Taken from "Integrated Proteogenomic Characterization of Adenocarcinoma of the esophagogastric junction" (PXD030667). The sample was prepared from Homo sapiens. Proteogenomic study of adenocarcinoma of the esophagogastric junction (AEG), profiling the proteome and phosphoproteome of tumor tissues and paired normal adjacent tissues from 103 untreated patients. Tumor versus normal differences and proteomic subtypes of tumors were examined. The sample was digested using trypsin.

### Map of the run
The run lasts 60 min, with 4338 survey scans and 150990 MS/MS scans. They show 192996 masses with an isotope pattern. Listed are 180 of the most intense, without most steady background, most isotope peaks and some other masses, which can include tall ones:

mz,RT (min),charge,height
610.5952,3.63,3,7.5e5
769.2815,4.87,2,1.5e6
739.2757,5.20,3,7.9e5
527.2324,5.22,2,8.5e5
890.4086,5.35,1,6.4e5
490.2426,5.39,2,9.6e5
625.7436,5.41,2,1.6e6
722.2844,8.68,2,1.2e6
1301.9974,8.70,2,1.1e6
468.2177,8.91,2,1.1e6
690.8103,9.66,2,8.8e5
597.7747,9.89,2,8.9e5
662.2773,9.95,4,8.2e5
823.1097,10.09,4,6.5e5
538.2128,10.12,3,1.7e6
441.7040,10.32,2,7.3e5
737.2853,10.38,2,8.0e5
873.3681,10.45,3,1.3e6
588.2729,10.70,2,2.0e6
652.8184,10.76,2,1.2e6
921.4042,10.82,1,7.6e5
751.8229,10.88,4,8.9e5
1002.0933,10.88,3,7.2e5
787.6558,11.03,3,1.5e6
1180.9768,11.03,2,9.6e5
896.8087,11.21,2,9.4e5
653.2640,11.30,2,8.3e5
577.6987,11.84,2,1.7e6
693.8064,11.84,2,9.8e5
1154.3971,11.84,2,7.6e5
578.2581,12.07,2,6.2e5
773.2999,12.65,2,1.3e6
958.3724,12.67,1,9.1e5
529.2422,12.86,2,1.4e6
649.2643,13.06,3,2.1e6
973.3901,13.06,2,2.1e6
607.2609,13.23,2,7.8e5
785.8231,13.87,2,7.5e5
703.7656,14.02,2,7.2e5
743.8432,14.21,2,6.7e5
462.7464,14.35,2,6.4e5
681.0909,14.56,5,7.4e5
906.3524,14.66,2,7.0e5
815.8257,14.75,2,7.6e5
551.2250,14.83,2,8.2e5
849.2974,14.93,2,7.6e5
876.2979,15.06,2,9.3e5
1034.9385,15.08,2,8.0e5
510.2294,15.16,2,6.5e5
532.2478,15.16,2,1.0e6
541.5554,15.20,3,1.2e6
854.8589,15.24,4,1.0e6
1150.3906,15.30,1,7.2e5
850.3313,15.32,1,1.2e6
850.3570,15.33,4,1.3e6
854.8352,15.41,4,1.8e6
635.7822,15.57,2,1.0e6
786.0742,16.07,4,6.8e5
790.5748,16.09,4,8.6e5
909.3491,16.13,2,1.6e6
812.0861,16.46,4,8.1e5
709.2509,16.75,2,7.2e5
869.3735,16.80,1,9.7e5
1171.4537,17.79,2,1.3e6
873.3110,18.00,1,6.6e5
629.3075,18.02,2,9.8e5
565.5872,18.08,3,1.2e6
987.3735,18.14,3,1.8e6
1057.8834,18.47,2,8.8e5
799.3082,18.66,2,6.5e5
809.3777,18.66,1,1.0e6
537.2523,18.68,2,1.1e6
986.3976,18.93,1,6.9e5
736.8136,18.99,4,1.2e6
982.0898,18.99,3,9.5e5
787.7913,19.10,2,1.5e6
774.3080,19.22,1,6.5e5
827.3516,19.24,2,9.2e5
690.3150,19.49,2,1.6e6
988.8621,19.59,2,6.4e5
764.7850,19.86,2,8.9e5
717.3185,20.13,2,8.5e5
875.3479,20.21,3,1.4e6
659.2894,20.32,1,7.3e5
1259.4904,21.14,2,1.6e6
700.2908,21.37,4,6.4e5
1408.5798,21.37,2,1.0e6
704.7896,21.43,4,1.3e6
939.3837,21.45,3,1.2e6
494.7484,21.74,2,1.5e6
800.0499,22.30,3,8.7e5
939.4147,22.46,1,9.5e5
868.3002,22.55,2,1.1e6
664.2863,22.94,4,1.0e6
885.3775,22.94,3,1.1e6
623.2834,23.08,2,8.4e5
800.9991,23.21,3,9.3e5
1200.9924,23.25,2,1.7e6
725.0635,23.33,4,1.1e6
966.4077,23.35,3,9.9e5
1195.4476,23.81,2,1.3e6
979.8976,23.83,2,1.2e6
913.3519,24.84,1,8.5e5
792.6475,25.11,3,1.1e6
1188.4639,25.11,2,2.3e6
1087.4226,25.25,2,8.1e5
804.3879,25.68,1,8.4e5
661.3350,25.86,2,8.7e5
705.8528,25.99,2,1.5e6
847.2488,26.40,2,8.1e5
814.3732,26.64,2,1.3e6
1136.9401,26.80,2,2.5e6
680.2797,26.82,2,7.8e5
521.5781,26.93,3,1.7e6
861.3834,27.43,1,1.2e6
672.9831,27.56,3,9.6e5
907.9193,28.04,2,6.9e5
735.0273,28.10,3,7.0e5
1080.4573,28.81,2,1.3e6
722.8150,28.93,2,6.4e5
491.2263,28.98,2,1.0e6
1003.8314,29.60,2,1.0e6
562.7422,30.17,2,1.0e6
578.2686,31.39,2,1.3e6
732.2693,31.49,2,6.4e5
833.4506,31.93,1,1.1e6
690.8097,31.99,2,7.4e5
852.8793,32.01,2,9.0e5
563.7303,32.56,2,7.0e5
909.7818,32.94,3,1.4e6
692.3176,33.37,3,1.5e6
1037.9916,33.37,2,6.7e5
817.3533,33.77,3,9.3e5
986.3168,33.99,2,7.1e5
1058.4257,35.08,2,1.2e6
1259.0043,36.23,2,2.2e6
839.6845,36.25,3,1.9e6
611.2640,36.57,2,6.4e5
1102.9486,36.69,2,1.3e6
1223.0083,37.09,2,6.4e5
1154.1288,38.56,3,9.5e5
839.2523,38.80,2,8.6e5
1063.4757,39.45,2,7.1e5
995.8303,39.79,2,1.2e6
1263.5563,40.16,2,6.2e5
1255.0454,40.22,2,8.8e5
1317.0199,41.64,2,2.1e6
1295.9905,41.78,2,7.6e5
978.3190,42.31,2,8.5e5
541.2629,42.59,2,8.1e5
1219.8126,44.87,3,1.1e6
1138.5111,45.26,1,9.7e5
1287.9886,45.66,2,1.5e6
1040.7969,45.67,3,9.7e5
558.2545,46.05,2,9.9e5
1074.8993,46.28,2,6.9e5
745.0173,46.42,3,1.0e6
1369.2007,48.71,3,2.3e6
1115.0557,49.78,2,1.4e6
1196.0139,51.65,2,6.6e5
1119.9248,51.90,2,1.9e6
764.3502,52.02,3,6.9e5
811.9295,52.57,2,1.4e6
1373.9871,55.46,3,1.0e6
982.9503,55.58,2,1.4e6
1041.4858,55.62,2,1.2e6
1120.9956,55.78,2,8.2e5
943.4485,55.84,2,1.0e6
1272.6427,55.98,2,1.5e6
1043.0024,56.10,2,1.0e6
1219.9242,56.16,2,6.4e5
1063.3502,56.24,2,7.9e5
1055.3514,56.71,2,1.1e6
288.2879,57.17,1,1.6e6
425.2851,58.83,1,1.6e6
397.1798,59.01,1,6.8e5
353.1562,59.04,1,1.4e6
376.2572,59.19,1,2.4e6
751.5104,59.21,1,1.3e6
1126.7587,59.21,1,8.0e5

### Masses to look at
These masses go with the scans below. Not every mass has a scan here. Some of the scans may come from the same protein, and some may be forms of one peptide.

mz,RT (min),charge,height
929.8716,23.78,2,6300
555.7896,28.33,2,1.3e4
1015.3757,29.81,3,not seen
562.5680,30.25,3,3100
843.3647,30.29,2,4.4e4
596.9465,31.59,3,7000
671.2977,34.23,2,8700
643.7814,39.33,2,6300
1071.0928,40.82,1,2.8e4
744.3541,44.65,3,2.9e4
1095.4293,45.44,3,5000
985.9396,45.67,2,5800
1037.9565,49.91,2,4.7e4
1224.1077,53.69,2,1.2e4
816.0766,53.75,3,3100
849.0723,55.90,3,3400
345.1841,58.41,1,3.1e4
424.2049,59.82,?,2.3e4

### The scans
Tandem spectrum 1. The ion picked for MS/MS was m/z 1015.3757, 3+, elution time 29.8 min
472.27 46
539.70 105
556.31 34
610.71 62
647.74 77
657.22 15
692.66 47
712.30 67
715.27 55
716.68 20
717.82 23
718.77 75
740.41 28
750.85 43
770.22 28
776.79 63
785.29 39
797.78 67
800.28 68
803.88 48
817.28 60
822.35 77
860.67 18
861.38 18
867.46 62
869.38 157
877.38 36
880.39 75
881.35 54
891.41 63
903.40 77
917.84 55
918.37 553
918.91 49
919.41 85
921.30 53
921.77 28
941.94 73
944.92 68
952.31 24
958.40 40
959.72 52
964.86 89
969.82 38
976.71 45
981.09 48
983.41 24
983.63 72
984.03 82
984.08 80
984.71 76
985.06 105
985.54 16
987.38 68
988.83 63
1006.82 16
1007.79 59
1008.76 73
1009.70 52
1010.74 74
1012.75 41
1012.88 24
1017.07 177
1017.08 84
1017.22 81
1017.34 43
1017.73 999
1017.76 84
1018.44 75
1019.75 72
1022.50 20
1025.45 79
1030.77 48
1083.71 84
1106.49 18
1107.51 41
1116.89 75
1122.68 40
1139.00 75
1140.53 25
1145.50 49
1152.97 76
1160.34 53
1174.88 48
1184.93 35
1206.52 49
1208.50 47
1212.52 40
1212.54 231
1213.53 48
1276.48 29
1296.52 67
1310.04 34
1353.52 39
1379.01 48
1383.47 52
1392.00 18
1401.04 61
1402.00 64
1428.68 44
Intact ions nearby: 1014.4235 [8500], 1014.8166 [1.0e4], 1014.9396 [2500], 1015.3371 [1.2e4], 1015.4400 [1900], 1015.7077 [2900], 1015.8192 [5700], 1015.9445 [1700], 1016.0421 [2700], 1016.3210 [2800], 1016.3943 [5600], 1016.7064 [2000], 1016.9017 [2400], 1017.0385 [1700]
Labelled peaks:
1106.49 y8
803.88 y12^2
861.38 y13^2
1401.04 y21^2
770.22 b6
969.82 b15^2
1392.00 y21-H2O^2
1009.70 precursor-NH3^3
Top candidate: NEETS[Phospho]EES[Phospho]QEDEKQDTWEQQQMR
Match confidence: long shot
Other possibilities: NEET[Phospho]SEES[Phospho]QEDEKQDTWEQQQMR - long shot; NEET[Phospho]S[Phospho]EESQEDEKQDTWEQQQMR - long shot
Same sequence; the site is what is uncertain.
Source protein: Intron Large complex component GCFC2 (GCFC2, P16383), if the peptide is right

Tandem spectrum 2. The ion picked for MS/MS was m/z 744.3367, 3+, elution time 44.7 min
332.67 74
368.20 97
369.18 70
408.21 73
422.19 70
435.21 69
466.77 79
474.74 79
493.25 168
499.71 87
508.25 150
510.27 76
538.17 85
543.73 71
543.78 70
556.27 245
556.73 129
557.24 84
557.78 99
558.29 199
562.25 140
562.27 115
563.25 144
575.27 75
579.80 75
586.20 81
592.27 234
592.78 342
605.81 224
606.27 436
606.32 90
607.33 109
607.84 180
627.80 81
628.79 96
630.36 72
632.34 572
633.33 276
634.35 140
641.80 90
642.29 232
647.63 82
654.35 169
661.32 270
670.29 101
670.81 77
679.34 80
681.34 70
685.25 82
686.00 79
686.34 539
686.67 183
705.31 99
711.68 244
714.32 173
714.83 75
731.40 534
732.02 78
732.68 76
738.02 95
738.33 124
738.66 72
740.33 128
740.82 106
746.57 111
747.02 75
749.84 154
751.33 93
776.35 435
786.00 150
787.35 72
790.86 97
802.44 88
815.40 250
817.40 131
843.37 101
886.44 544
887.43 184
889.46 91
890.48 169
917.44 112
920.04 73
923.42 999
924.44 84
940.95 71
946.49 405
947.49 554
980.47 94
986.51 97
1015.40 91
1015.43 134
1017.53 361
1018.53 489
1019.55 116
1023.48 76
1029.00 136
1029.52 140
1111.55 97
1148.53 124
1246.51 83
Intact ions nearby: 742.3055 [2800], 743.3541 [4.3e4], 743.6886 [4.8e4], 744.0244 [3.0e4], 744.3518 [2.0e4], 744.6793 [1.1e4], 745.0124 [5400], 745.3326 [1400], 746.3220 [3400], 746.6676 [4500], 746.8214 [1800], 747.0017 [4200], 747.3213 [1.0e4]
Labelled peaks:
562.25 y5
661.32 y6
776.35 y7
923.42 y8
1246.51 y11
815.40 b9
408.21 b9^2
886.44 b10
493.25 b11^2
1148.53 y11-H3PO4
843.37 y16-H2O^2
510.27 b6-H2O
435.21 b10-NH3^2
1111.55 b13-H3PO4
556.27 b13-H3PO4^2
605.81 b14-H3PO4^2
679.34 b15-H3PO4^2
711.68 precursor-H3PO4^3
738.33 precursor-H2O^3
738.66 precursor-NH3^3
Top candidate: RGTGGVDTAAVGS[Phospho]VFDVSNADR
Match confidence: very likely
Source protein: Creatine kinase M-type (CKM, P06732)

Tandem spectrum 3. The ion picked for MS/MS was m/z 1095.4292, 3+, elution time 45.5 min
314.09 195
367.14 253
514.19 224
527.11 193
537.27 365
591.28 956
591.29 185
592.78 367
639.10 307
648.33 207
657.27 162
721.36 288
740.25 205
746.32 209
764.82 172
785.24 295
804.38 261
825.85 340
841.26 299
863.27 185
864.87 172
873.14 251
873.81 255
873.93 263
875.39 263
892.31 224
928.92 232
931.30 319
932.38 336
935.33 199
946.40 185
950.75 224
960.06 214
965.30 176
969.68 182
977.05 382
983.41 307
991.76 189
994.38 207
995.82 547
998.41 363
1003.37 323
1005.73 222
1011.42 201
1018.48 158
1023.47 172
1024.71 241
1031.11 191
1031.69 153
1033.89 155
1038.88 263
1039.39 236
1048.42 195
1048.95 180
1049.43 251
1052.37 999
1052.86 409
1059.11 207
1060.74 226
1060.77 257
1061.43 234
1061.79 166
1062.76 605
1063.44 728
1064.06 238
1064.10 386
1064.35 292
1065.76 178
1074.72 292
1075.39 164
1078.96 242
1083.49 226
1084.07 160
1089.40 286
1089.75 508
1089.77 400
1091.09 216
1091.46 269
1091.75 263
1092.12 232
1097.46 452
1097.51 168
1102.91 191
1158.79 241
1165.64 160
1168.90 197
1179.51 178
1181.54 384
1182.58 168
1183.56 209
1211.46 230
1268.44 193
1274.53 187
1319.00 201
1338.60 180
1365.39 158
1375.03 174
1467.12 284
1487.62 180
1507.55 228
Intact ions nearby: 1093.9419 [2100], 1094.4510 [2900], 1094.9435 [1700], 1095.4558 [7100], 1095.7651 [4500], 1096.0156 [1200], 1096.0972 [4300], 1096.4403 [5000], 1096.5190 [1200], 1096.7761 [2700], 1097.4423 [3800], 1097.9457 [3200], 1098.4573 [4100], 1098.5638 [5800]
Labelled peaks:
537.27 y4
1181.54 y10
591.28 y10^2
1024.71 y26^3
873.81 b15^2
931.30 b16^2
995.82 b17^2
1052.37 b18^2
1048.95 y19-H3PO4^2
1003.37 b18-H3PO4^2
1062.76 precursor-H3PO4^3
1089.75 precursor-NH3^3
Top candidate: VLS[Phospho]GNC[Carbamidomethyl]NHQEGTS[Phospho]SDDELPSAEM[Oxidation]IDFQK
Match confidence: long shot
Other possibilities: VLS[Phospho]GNC[Carbamidomethyl]NHQEGTSS[Phospho]DDELPSAEM[Oxidation]IDFQK - long shot; VLS[Phospho]GNC[Carbamidomethyl]NHQEGT[Phospho]SSDDELPSAEM[Oxidation]IDFQK - long shot; VLSGNC[Carbamidomethyl]NHQEGTS[Phospho]S[Phospho]DDELPSAEM[Oxidation]IDFQK - long shot
Same sequence; the site is what is uncertain.
Source protein: Intron Large complex component GCFC2 (GCFC2, P16383), if the peptide is right

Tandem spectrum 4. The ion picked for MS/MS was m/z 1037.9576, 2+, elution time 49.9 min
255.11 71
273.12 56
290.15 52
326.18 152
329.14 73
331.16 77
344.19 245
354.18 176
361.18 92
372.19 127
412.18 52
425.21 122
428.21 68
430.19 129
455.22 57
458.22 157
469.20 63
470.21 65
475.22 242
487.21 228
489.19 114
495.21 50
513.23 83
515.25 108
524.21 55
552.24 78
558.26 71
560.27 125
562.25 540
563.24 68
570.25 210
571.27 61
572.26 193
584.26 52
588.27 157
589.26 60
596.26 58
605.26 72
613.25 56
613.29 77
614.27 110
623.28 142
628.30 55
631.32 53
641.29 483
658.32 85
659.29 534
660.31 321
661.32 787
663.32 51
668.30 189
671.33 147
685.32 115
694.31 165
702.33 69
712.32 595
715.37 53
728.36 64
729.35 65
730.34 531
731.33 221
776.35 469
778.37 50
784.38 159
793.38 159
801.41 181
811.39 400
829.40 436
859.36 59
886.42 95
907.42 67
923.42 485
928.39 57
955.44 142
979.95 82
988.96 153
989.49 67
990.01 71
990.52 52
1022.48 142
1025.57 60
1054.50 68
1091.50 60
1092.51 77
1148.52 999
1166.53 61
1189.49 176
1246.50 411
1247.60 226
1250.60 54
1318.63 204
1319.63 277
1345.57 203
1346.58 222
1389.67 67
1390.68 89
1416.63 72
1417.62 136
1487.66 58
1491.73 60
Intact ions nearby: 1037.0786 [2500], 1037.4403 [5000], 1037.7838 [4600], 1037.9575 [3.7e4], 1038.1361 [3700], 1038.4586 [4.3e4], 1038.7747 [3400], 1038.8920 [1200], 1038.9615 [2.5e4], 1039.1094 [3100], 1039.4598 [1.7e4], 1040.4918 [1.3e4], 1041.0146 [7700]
Compared with scan 2, the neutral mass is about 156.09 Da lighter. Shared peaks include that scan's y5, y6, y7, y8 and y11. Shifted by that mass: that scan's b9 to 659.29 (b8 here), b10 to 730.34 (b9 here).
Labelled peaks:
290.15 y2
361.18 y3
475.22 y4
562.25 y5
661.32 y6
776.35 y7
923.42 y8
1022.48 y9
1189.49 y10
1246.50 y11
1345.57 y12
1416.63 y13
1487.66 y14
273.12 b4
372.19 b5
487.21 b6
588.27 b7
659.29 b8
730.34 b9
829.40 b10
886.42 b11
1091.50 y10-H3PO4
1148.52 y11-H3PO4
1247.60 y12-H3PO4
1318.63 y13-H3PO4
1389.67 y14-H3PO4
255.11 b4-H2O
354.18 b5-H2O
469.20 b6-H2O
570.25 b7-H2O
641.29 b8-H2O
712.32 b9-H2O
811.39 b10-H2O
955.44 b12-H3PO4
1054.50 b13-H3PO4
344.19 a5
702.33 a9
801.41 a10
988.96 precursor-H3PO4^2
329.14 GGVD internal
1092.51 y10-H3PO4+i
1319.63 y13-H3PO4+i
1346.58 y12+i
1390.68 y14-H3PO4+i
Top candidate: GTGGVDTAAVGS[Phospho]VFDVSNADR
Match confidence: near certain
Source protein: Creatine kinase M-type (CKM, P06732)

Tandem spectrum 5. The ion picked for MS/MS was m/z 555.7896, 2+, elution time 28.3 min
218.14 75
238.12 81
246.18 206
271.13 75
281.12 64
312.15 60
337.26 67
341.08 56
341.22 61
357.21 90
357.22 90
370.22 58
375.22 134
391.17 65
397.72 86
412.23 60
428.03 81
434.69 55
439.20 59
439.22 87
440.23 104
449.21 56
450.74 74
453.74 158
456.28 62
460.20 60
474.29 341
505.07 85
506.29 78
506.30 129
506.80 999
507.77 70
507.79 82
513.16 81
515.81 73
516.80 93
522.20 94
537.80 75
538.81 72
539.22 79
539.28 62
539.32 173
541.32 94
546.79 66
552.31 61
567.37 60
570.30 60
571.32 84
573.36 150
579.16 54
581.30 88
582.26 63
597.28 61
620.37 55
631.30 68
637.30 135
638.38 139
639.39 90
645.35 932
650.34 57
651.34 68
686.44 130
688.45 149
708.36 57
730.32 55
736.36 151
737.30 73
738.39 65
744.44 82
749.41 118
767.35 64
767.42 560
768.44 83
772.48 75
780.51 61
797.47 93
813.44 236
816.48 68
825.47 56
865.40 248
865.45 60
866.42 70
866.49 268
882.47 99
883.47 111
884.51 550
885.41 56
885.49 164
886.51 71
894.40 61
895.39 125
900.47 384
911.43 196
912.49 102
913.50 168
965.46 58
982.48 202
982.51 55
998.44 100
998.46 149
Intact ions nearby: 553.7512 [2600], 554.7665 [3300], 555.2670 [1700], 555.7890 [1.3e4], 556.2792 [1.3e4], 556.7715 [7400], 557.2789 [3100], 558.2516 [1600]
Labelled peaks:
246.18 y2
375.22 y3
474.29 y4
573.36 y5
686.44 y6
982.48 y8
637.30 b5
736.36 b6
865.40 b7
357.21 y3-H2O
456.28 y4-H2O
797.47 y7-H2O
884.51 y8-H3PO4
965.46 y8-NH3
539.32 b5-H3PO4
638.38 b6-H3PO4
767.42 b7-H3PO4
866.49 b8-H3PO4
708.36 a6
506.80 precursor-H3PO4^2
546.79 precursor-H2O^2
Top candidate: KS[Phospho]ELVVEVK
Match confidence: near certain
Source protein: Cell surface glycoprotein MUC18 (MCAM, P43121)

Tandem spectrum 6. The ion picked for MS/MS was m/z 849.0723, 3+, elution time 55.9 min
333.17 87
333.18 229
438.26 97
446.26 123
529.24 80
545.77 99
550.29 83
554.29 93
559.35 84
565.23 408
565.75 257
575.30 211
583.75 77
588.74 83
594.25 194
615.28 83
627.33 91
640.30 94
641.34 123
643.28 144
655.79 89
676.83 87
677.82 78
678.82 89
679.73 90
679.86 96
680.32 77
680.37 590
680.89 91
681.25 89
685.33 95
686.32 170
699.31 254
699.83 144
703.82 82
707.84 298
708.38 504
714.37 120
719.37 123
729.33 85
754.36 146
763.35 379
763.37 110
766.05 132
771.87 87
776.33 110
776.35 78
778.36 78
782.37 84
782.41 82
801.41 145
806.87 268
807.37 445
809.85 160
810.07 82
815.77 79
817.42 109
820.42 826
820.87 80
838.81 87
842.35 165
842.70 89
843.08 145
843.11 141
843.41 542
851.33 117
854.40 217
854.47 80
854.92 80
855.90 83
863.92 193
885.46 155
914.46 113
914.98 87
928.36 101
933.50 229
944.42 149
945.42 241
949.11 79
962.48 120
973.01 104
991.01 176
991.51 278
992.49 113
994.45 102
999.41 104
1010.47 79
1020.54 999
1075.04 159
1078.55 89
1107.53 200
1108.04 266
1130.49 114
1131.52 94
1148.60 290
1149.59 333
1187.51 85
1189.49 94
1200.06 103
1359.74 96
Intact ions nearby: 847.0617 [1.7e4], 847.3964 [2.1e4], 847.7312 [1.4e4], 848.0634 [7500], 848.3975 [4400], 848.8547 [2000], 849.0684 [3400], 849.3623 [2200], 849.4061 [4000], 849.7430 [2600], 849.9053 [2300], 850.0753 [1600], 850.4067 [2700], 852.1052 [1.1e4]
Labelled peaks:
333.18 y3
446.26 y4
559.35 y5
719.37 y6
820.42 y7
933.50 y8
1020.54 y9
1148.60 y10
679.86 y12^2
708.38 y13^2
801.41 y15^2
885.46 y17^2
991.01 y20^2
1075.04 y22^2
565.23 b5
776.33 b8
944.42 b10
1130.49 b12
565.75 b12^2
1187.51 b13
594.25 b13^2
699.31 b15^2
763.35 b16^2
806.87 b17^2
1200.06 b24^2
714.37 b16-H3PO4^2
754.36 b16-H2O^2
854.40 b18-H2O^2
854.92 b18-NH3^2
843.08 precursor-H2O^3
843.41 precursor-NH3^3
807.37 b17^2+i
1149.59 y10+i
Top candidate: KTS[Phospho]PAPGGPAGEGPLQSLTC[Carbamidomethyl]LIGEK
Match confidence: very likely
Other possibilities: KT[Phospho]SPAPGGPAGEGPLQSLTC[Carbamidomethyl]LIGEK - long shot
Same sequence; the site is what is uncertain.
Source protein: Activated CDC42 kinase 1 (TNK2, Q07912)

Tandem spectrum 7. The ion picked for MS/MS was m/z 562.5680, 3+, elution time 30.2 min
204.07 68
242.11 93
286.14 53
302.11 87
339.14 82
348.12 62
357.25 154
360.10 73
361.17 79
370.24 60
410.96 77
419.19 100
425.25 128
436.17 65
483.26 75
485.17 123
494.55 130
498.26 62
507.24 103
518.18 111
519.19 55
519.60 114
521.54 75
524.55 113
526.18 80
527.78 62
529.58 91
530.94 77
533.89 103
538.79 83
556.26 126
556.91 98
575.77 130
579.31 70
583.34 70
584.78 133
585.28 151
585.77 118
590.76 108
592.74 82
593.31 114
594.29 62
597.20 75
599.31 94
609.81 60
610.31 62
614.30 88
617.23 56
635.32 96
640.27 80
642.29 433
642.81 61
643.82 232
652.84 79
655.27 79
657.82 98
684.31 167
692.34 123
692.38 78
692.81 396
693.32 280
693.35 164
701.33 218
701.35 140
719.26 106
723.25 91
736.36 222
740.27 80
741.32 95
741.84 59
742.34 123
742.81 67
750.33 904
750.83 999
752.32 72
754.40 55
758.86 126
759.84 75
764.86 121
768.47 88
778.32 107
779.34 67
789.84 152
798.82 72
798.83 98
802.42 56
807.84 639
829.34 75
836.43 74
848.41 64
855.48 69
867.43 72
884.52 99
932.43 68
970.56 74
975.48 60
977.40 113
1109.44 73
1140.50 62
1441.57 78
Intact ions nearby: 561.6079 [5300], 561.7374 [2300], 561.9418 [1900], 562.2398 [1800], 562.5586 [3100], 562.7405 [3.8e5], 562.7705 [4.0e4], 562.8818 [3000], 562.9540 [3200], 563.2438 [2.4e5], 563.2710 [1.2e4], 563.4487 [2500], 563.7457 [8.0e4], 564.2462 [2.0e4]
Labelled peaks:
357.25 y3
584.78 y9^2
642.29 y10^2
692.81 y11^2
750.33 y12^2
807.84 y13^2
518.18 b5
848.41 y6-H2O
855.48 y7-H3PO4
575.77 y9-H2O^2
593.31 y10-H3PO4^2
643.82 y11-H3PO4^2
684.31 y11-NH3^2
701.35 y12-H3PO4^2
741.32 y12-H2O^2
758.86 y13-H3PO4^2
798.83 y13-H2O^2
556.91 precursor-NH3^3
585.28 y9^2+i
750.83 y12^2+i
Top candidate: ADDTDSQSWRS[Phospho]PLK
Match confidence: very likely
Other possibilities: ADDTDSQS[Phospho]WRSPLK - long shot
Same sequence; the site is what is uncertain.
Source protein: Isoform 8 of Filamin-B (FLNB, O75369-8)

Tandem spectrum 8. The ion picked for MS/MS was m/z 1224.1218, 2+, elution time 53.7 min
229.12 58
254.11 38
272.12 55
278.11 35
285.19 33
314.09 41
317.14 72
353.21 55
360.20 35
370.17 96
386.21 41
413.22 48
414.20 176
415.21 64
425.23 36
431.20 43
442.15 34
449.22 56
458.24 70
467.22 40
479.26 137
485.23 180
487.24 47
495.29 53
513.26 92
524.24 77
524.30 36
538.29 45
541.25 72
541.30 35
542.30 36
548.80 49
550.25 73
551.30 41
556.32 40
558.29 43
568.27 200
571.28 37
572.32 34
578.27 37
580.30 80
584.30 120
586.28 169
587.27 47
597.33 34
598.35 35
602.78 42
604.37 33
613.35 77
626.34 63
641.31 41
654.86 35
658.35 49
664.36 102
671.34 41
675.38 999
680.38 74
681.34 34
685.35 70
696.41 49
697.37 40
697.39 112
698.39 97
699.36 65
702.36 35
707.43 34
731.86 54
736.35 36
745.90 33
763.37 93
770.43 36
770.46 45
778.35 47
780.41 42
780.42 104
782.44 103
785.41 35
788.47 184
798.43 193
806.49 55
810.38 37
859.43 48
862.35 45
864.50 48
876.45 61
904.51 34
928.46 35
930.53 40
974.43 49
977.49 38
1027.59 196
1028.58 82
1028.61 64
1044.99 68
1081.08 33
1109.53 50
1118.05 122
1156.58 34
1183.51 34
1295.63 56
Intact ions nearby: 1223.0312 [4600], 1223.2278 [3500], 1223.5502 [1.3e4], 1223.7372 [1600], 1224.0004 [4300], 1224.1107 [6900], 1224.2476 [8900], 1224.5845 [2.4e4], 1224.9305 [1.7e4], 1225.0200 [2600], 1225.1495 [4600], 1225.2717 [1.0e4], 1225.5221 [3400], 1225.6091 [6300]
Labelled peaks:
479.26 y4
675.38 y6
788.47 y7
930.53 y9
1027.59 y10
1295.63 y12
626.34 b7
697.39 b8
798.43 b9
658.35 y6-NH3
780.42 b9-H2O
598.35 a7
317.14 SSAA internal
353.21 PAAL internal
414.20 PSSAA internal
458.24 PVFN internal
485.23 PSSAAA internal
Top candidate: VLPSSAAATPQQTS[Phospho]PAALPVFNAK as its M+1 isotope
Match confidence: likely
Other possibilities: VLPSSAAATPQQT[Phospho]SPAALPVFNAK as its M+1 isotope - long shot
Same sequence; the site is what is uncertain.
Source protein: Enhancer of polycomb homolog 1 (EPC1, Q9H2F5)

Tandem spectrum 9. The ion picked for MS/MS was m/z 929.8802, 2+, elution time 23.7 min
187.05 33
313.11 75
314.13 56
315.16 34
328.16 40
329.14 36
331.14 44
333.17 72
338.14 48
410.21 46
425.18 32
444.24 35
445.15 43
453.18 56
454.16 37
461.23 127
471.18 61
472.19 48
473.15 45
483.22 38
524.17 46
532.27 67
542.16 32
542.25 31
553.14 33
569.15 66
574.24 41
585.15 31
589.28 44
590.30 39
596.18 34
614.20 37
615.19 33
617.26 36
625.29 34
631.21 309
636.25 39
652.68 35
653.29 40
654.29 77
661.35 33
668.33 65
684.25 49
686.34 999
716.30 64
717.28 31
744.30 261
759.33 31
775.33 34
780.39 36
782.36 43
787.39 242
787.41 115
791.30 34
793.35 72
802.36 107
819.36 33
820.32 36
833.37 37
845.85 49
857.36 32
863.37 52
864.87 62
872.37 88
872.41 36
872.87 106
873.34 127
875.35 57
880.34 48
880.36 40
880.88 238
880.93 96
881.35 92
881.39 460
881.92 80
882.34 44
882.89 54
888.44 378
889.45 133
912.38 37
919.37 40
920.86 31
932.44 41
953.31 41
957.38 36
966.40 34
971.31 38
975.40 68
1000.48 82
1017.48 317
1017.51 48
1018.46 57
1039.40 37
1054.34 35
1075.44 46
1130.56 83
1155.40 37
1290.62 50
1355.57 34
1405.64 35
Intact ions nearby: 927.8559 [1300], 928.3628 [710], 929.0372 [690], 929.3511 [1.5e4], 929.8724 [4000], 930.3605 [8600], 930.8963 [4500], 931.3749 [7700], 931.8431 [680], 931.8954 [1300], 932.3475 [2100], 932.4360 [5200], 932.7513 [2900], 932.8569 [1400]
Labelled peaks:
333.17 y3
461.23 y4
532.27 y5
686.34 y7
787.39 y8
888.44 y9
1017.48 y10
1130.56 y11
1405.64 y13
569.15 b5
971.31 b8
315.16 y3-H2O
668.33 y7-H2O
471.18 b5-H3PO4
631.21 b6-H3PO4
744.30 b7-H3PO4
873.34 b8-H3PO4
953.31 b8-H2O
1054.34 b9-H2O
1075.44 b10-H3PO4
1155.40 b10-H2O
880.88 precursor-H3PO4^2
920.86 precursor-H2O^2
329.14 AQE internal
Top candidate: S[Phospho]ASQDC[Carbamidomethyl]IETTPGAQEGK
Match confidence: likely
Other possibilities: SAS[Phospho]QDC[Carbamidomethyl]IETTPGAQEGK - long shot
Same sequence; the site is what is uncertain.
Source protein: Amyloid-beta A4 precursor protein-binding family A member 2 (APBA2, Q99767)

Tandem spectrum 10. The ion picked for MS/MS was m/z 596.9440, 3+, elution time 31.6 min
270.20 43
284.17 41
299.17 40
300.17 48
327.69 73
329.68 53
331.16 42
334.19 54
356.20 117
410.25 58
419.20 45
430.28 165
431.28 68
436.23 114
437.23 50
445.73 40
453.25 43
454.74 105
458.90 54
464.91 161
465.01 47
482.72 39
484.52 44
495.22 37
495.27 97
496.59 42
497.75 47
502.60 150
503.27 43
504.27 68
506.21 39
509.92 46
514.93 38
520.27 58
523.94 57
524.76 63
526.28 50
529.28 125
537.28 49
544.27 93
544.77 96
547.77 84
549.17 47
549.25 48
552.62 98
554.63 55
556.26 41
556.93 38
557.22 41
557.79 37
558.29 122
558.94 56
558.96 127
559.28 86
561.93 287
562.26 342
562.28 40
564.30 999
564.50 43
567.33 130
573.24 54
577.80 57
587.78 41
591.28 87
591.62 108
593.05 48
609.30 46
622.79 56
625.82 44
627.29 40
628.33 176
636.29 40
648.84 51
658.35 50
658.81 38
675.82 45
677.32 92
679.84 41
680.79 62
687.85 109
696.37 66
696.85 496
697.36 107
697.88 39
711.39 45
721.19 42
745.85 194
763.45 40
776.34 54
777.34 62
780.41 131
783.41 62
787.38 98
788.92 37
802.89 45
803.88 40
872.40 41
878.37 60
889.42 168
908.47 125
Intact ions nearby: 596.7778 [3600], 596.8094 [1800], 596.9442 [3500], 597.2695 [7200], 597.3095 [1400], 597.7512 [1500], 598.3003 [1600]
Labelled peaks:
430.28 y4
567.33 y5
284.17 y5^2
711.39 y7
356.20 y7^2
878.37 y8
677.32 y12^2
745.85 y13^2
558.94 y15^3
299.17 b3
436.23 b4
537.28 b5
783.41 b7
300.17 y3-NH3
780.41 y8-H3PO4
908.47 y9-H3PO4
454.74 y9-H3PO4^2
495.22 y9-NH3^2
504.27 y10-H3PO4^2
577.80 y11-H3PO4^2
628.33 y12-H3PO4^2
696.85 y13-H3PO4^2
788.92 y15-H3PO4^2
419.20 b4-NH3
687.85 b13-H3PO4^2
564.30 precursor-H3PO4^3
591.28 precursor-NH3^3
559.28 y15^3+i
591.62 precursor-NH3^3+i
Top candidate: NAIHTFVQS[Phospho]GSHLAAR
Match confidence: very likely
Source protein: Catalase (CAT, P04040)

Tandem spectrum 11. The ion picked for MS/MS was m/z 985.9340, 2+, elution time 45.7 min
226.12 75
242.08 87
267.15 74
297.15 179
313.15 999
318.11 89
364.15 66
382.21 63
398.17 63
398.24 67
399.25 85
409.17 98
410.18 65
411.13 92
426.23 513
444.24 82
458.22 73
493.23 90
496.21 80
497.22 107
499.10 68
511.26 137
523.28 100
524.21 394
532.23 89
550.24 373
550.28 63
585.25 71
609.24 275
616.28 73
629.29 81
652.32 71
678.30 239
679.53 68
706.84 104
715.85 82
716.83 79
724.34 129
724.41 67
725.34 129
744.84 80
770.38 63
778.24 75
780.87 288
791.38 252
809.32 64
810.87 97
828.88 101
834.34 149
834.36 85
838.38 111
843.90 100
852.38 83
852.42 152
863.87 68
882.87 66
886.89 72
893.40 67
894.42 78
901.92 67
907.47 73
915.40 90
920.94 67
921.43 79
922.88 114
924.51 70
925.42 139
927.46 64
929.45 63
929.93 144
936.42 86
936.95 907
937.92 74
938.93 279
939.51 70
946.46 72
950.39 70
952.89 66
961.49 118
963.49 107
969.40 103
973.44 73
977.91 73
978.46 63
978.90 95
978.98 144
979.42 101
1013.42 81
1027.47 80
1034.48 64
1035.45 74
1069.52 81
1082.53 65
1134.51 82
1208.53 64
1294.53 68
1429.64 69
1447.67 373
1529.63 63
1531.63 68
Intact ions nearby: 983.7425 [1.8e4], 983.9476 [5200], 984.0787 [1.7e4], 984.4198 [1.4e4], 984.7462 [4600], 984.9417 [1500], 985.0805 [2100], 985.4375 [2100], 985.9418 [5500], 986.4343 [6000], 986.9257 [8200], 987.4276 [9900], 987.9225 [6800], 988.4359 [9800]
Labelled peaks:
493.23 y5
550.24 y6
678.30 y7
791.38 y8
961.49 y10
1447.67 y14
724.34 y14^2
780.87 y15^2
411.13 b3
524.21 b4
532.23 y6-H2O
1429.64 y14-H2O
313.15 b3-H3PO4
426.23 b4-H3PO4
523.28 b5-H3PO4
652.32 b6-H3PO4
1082.53 b10-H3PO4
496.21 a4
936.95 precursor-H3PO4^2
Top candidate: S[Phospho]DKLPEEMGLLQGSSGDK
Match confidence: near certain
Source protein: Cell surface glycoprotein MUC18 (MCAM, P43121)

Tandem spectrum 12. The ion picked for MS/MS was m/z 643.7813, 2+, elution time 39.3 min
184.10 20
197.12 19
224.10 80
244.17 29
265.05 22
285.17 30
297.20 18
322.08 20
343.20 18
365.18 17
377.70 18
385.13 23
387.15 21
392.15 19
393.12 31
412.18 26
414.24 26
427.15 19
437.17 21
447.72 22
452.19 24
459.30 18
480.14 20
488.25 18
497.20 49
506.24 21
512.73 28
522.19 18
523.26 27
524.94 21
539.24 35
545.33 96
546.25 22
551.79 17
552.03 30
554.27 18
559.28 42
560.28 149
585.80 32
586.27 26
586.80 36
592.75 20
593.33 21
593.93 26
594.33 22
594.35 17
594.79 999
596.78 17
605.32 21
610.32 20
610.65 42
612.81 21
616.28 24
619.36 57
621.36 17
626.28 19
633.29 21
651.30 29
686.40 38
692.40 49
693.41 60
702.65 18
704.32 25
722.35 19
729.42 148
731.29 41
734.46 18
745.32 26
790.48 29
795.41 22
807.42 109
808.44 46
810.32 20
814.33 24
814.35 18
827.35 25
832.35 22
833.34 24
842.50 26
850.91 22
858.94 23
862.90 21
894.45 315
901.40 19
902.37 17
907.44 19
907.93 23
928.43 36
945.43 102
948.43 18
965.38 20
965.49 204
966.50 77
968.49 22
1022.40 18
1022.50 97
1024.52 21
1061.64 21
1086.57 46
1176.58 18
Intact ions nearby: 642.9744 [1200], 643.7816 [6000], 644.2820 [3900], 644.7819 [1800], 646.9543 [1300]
Labelled peaks:
285.17 b2
616.28 b5
745.32 b6
832.35 b7
945.43 b8
392.15 y6-NH3^2
814.35 b7-H2O
928.43 b8-NH3
594.79 precursor-H3PO4^2
Top candidate: QRMAEESIS[Phospho]R
Match confidence: very likely
Source protein: Intron Large complex component GCFC2 (GCFC2, P16383)

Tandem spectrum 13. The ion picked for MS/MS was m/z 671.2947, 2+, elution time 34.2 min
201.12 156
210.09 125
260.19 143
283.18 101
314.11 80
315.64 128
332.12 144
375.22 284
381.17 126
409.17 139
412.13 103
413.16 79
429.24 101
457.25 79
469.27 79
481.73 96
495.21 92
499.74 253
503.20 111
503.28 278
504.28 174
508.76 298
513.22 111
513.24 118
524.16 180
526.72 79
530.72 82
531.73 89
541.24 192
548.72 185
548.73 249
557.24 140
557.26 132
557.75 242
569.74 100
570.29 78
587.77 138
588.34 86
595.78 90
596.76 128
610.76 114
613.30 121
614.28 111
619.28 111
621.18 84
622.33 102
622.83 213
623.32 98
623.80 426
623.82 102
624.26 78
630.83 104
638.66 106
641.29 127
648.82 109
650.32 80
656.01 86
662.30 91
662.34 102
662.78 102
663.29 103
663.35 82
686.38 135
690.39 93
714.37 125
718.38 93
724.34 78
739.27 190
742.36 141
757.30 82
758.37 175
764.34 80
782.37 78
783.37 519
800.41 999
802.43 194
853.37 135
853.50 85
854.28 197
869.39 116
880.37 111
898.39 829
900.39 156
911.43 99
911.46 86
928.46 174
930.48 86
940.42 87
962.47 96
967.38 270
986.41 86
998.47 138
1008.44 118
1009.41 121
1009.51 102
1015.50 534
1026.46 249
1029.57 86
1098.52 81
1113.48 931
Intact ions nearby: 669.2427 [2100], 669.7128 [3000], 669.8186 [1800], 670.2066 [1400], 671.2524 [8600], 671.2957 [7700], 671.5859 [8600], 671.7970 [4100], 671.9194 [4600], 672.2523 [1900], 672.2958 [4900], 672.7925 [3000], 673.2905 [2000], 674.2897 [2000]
Labelled peaks:
260.19 y2
375.22 y3
503.28 y4
783.37 y6
898.39 y7
1026.46 y8
1113.48 y9
557.24 y9^2
967.38 b8
800.41 y7-H3PO4
880.37 y7-H2O
928.46 y8-H3PO4
1008.44 y8-H2O
1009.41 y8-NH3
1015.50 y9-H3PO4
548.73 y9-NH3^2
869.39 b8-H3PO4
201.12 a2
662.30 precursor-H2O^2
662.78 precursor-NH3^2
663.29 precursor-NH3^2+i
Top candidate: DISQDS[Phospho]LQDIK
Match confidence: near certain
Source protein: E3 ubiquitin-protein ligase ARIH1 (ARIH1, Q9Y4X5)

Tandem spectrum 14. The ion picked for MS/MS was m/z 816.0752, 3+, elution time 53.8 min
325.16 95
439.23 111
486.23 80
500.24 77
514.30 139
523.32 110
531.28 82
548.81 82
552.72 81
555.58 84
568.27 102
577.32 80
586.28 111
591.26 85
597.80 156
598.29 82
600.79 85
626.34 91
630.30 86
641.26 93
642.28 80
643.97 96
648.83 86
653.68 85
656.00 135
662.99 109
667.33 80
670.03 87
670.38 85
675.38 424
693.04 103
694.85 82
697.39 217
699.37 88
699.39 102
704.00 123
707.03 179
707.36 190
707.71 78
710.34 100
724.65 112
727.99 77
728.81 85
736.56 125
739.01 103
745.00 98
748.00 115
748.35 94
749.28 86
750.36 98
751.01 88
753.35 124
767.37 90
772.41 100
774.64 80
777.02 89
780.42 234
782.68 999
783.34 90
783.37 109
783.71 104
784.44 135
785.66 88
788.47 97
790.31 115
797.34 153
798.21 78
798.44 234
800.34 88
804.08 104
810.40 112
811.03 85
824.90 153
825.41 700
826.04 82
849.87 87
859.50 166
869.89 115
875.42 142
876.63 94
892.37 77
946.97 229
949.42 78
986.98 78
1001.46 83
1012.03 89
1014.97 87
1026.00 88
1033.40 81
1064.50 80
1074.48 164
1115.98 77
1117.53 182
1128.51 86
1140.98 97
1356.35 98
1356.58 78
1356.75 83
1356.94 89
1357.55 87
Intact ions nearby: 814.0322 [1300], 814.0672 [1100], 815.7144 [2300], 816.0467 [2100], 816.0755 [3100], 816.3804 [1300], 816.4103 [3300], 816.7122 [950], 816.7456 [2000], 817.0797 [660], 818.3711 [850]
Labelled peaks:
675.38 y6
788.47 y7
859.50 y8
514.30 y10^2
597.80 y11^2
824.90 y15^2
875.42 y16^2
1117.53 y22^2
626.34 b7
697.39 b8
798.44 b9
548.81 y11-H3PO4^2
767.37 y14-H2O^2
780.42 b9-H2O
810.40 precursor-NH3^3
Top candidate: VLPSSAAATPQQTS[Phospho]PAALPVFNAK
Match confidence: very likely
Source protein: Enhancer of polycomb homolog 1 (EPC1, Q9H2F5)

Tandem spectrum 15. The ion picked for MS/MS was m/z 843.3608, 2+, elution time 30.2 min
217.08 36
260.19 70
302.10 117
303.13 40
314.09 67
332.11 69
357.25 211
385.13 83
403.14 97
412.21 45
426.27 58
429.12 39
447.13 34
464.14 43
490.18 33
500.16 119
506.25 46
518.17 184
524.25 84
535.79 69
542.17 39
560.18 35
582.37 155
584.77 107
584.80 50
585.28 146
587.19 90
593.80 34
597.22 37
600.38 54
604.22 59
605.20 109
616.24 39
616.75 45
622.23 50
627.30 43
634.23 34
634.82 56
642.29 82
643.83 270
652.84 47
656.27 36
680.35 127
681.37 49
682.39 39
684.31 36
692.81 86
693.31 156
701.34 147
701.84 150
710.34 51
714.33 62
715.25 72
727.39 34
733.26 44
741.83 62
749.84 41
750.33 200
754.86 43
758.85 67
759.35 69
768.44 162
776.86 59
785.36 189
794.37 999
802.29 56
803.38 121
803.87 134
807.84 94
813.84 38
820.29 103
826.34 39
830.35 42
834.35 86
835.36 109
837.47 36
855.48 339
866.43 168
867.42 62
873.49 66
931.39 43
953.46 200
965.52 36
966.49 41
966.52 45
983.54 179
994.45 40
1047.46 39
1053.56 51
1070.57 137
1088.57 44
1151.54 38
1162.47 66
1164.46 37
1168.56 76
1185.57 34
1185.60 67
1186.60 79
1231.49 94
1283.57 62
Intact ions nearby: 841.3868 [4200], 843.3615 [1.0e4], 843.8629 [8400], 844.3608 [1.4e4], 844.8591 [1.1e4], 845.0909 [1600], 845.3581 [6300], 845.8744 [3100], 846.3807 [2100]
Same neutral mass as scan 7, at another charge and at about the same time. The peaks in common include that scan's b5, y3, y9^2, y10^2, y11^2, y12^2 and y13^2.
Labelled peaks:
260.19 y2
357.25 y3
524.25 y4
680.35 y5
866.43 y6
953.46 y7
1168.56 y9
584.77 y9^2
1283.57 y10
642.29 y10^2
692.81 y11^2
750.33 y12^2
807.84 y13^2
302.10 b3
403.14 b4
518.17 b5
605.20 b6
733.26 b7
820.29 b8
1162.47 b10
426.27 y4-H3PO4
582.37 y5-H3PO4
768.44 y6-H3PO4
855.48 y7-H3PO4
983.54 y8-H3PO4
1070.57 y9-H3PO4
535.79 y9-H3PO4^2
1185.60 y10-H3PO4
643.83 y11-H3PO4^2
701.34 y12-H3PO4^2
758.85 y13-H3PO4^2
385.13 b4-H2O
500.16 b5-H2O
587.19 b6-H2O
715.25 b7-H2O
802.29 b8-H2O
1231.49 b11-H3PO4
616.24 b11-H3PO4^2
794.37 precursor-H3PO4^2
834.35 precursor-H2O^2
217.08 DT internal
303.13 SQS internal
314.09 DDT-H2O internal
332.11 DDT internal
447.13 DDTD internal
597.22 SWRS[Phospho] internal
585.28 y9^2+i
701.84 y12-H3PO4^2+i
759.35 y13-H3PO4^2+i
1186.60 y10-H3PO4+i
Top candidate: ADDTDSQSWRS[Phospho]PLK
Match confidence: near certain
Source protein: Isoform 8 of Filamin-B (FLNB, O75369-8)

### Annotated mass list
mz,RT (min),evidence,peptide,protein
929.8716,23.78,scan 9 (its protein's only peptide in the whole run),S[Phospho]ASQDC[Carbamidomethyl]IETTPGAQEGK (site uncertain),APBA2 (rests on one peptide)
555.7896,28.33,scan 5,KS[Phospho]ELVVEVK,MCAM
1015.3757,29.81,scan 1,NEETS[Phospho]EES[Phospho]QEDEKQDTWEQQQMR (only a guess),"GCFC2, if the peptide is right"
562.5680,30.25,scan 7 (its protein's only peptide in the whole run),ADDTDSQSWRS[Phospho]PLK (site uncertain),FLNB (rests on one peptide)
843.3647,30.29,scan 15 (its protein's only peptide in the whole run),ADDTDSQSWRS[Phospho]PLK,FLNB (rests on one peptide)
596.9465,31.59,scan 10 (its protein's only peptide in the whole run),NAIHTFVQS[Phospho]GSHLAAR,CAT (rests on one peptide)
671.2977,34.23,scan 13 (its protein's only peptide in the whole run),DISQDS[Phospho]LQDIK,ARIH1 (rests on one peptide)
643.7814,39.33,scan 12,QRMAEESIS[Phospho]R,GCFC2
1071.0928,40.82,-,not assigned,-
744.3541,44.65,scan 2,RGTGGVDTAAVGS[Phospho]VFDVSNADR,CKM
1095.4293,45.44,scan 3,VLS[Phospho]GNC[Carbamidomethyl]NHQEGTS[Phospho]SDDELPSAEM[Oxidation]IDFQK (only a guess),"GCFC2, if the peptide is right"
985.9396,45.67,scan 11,S[Phospho]DKLPEEMGLLQGSSGDK,MCAM
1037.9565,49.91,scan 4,GTGGVDTAAVGS[Phospho]VFDVSNADR,CKM
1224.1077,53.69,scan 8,VLPSSAAATPQQTS[Phospho]PAALPVFNAK as its M+1 isotope (site uncertain),EPC1
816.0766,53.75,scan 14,VLPSSAAATPQQTS[Phospho]PAALPVFNAK,EPC1
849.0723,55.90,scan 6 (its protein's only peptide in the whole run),KTS[Phospho]PAPGGPAGEGPLQSLTC[Carbamidomethyl]LIGEK (site uncertain),TNK2 (rests on one peptide)
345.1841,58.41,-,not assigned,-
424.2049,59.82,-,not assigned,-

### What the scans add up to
- Scans 2 and 4: 2 peptides of Creatine kinase M-type (CKM, P06732). These scans cover residues 320-341 of its 381 residues.
- Scans 5 and 11: 2 peptides of Cell surface glycoprotein MUC18 (MCAM, P43121). These scans cover residues 605-631 of its 646 residues.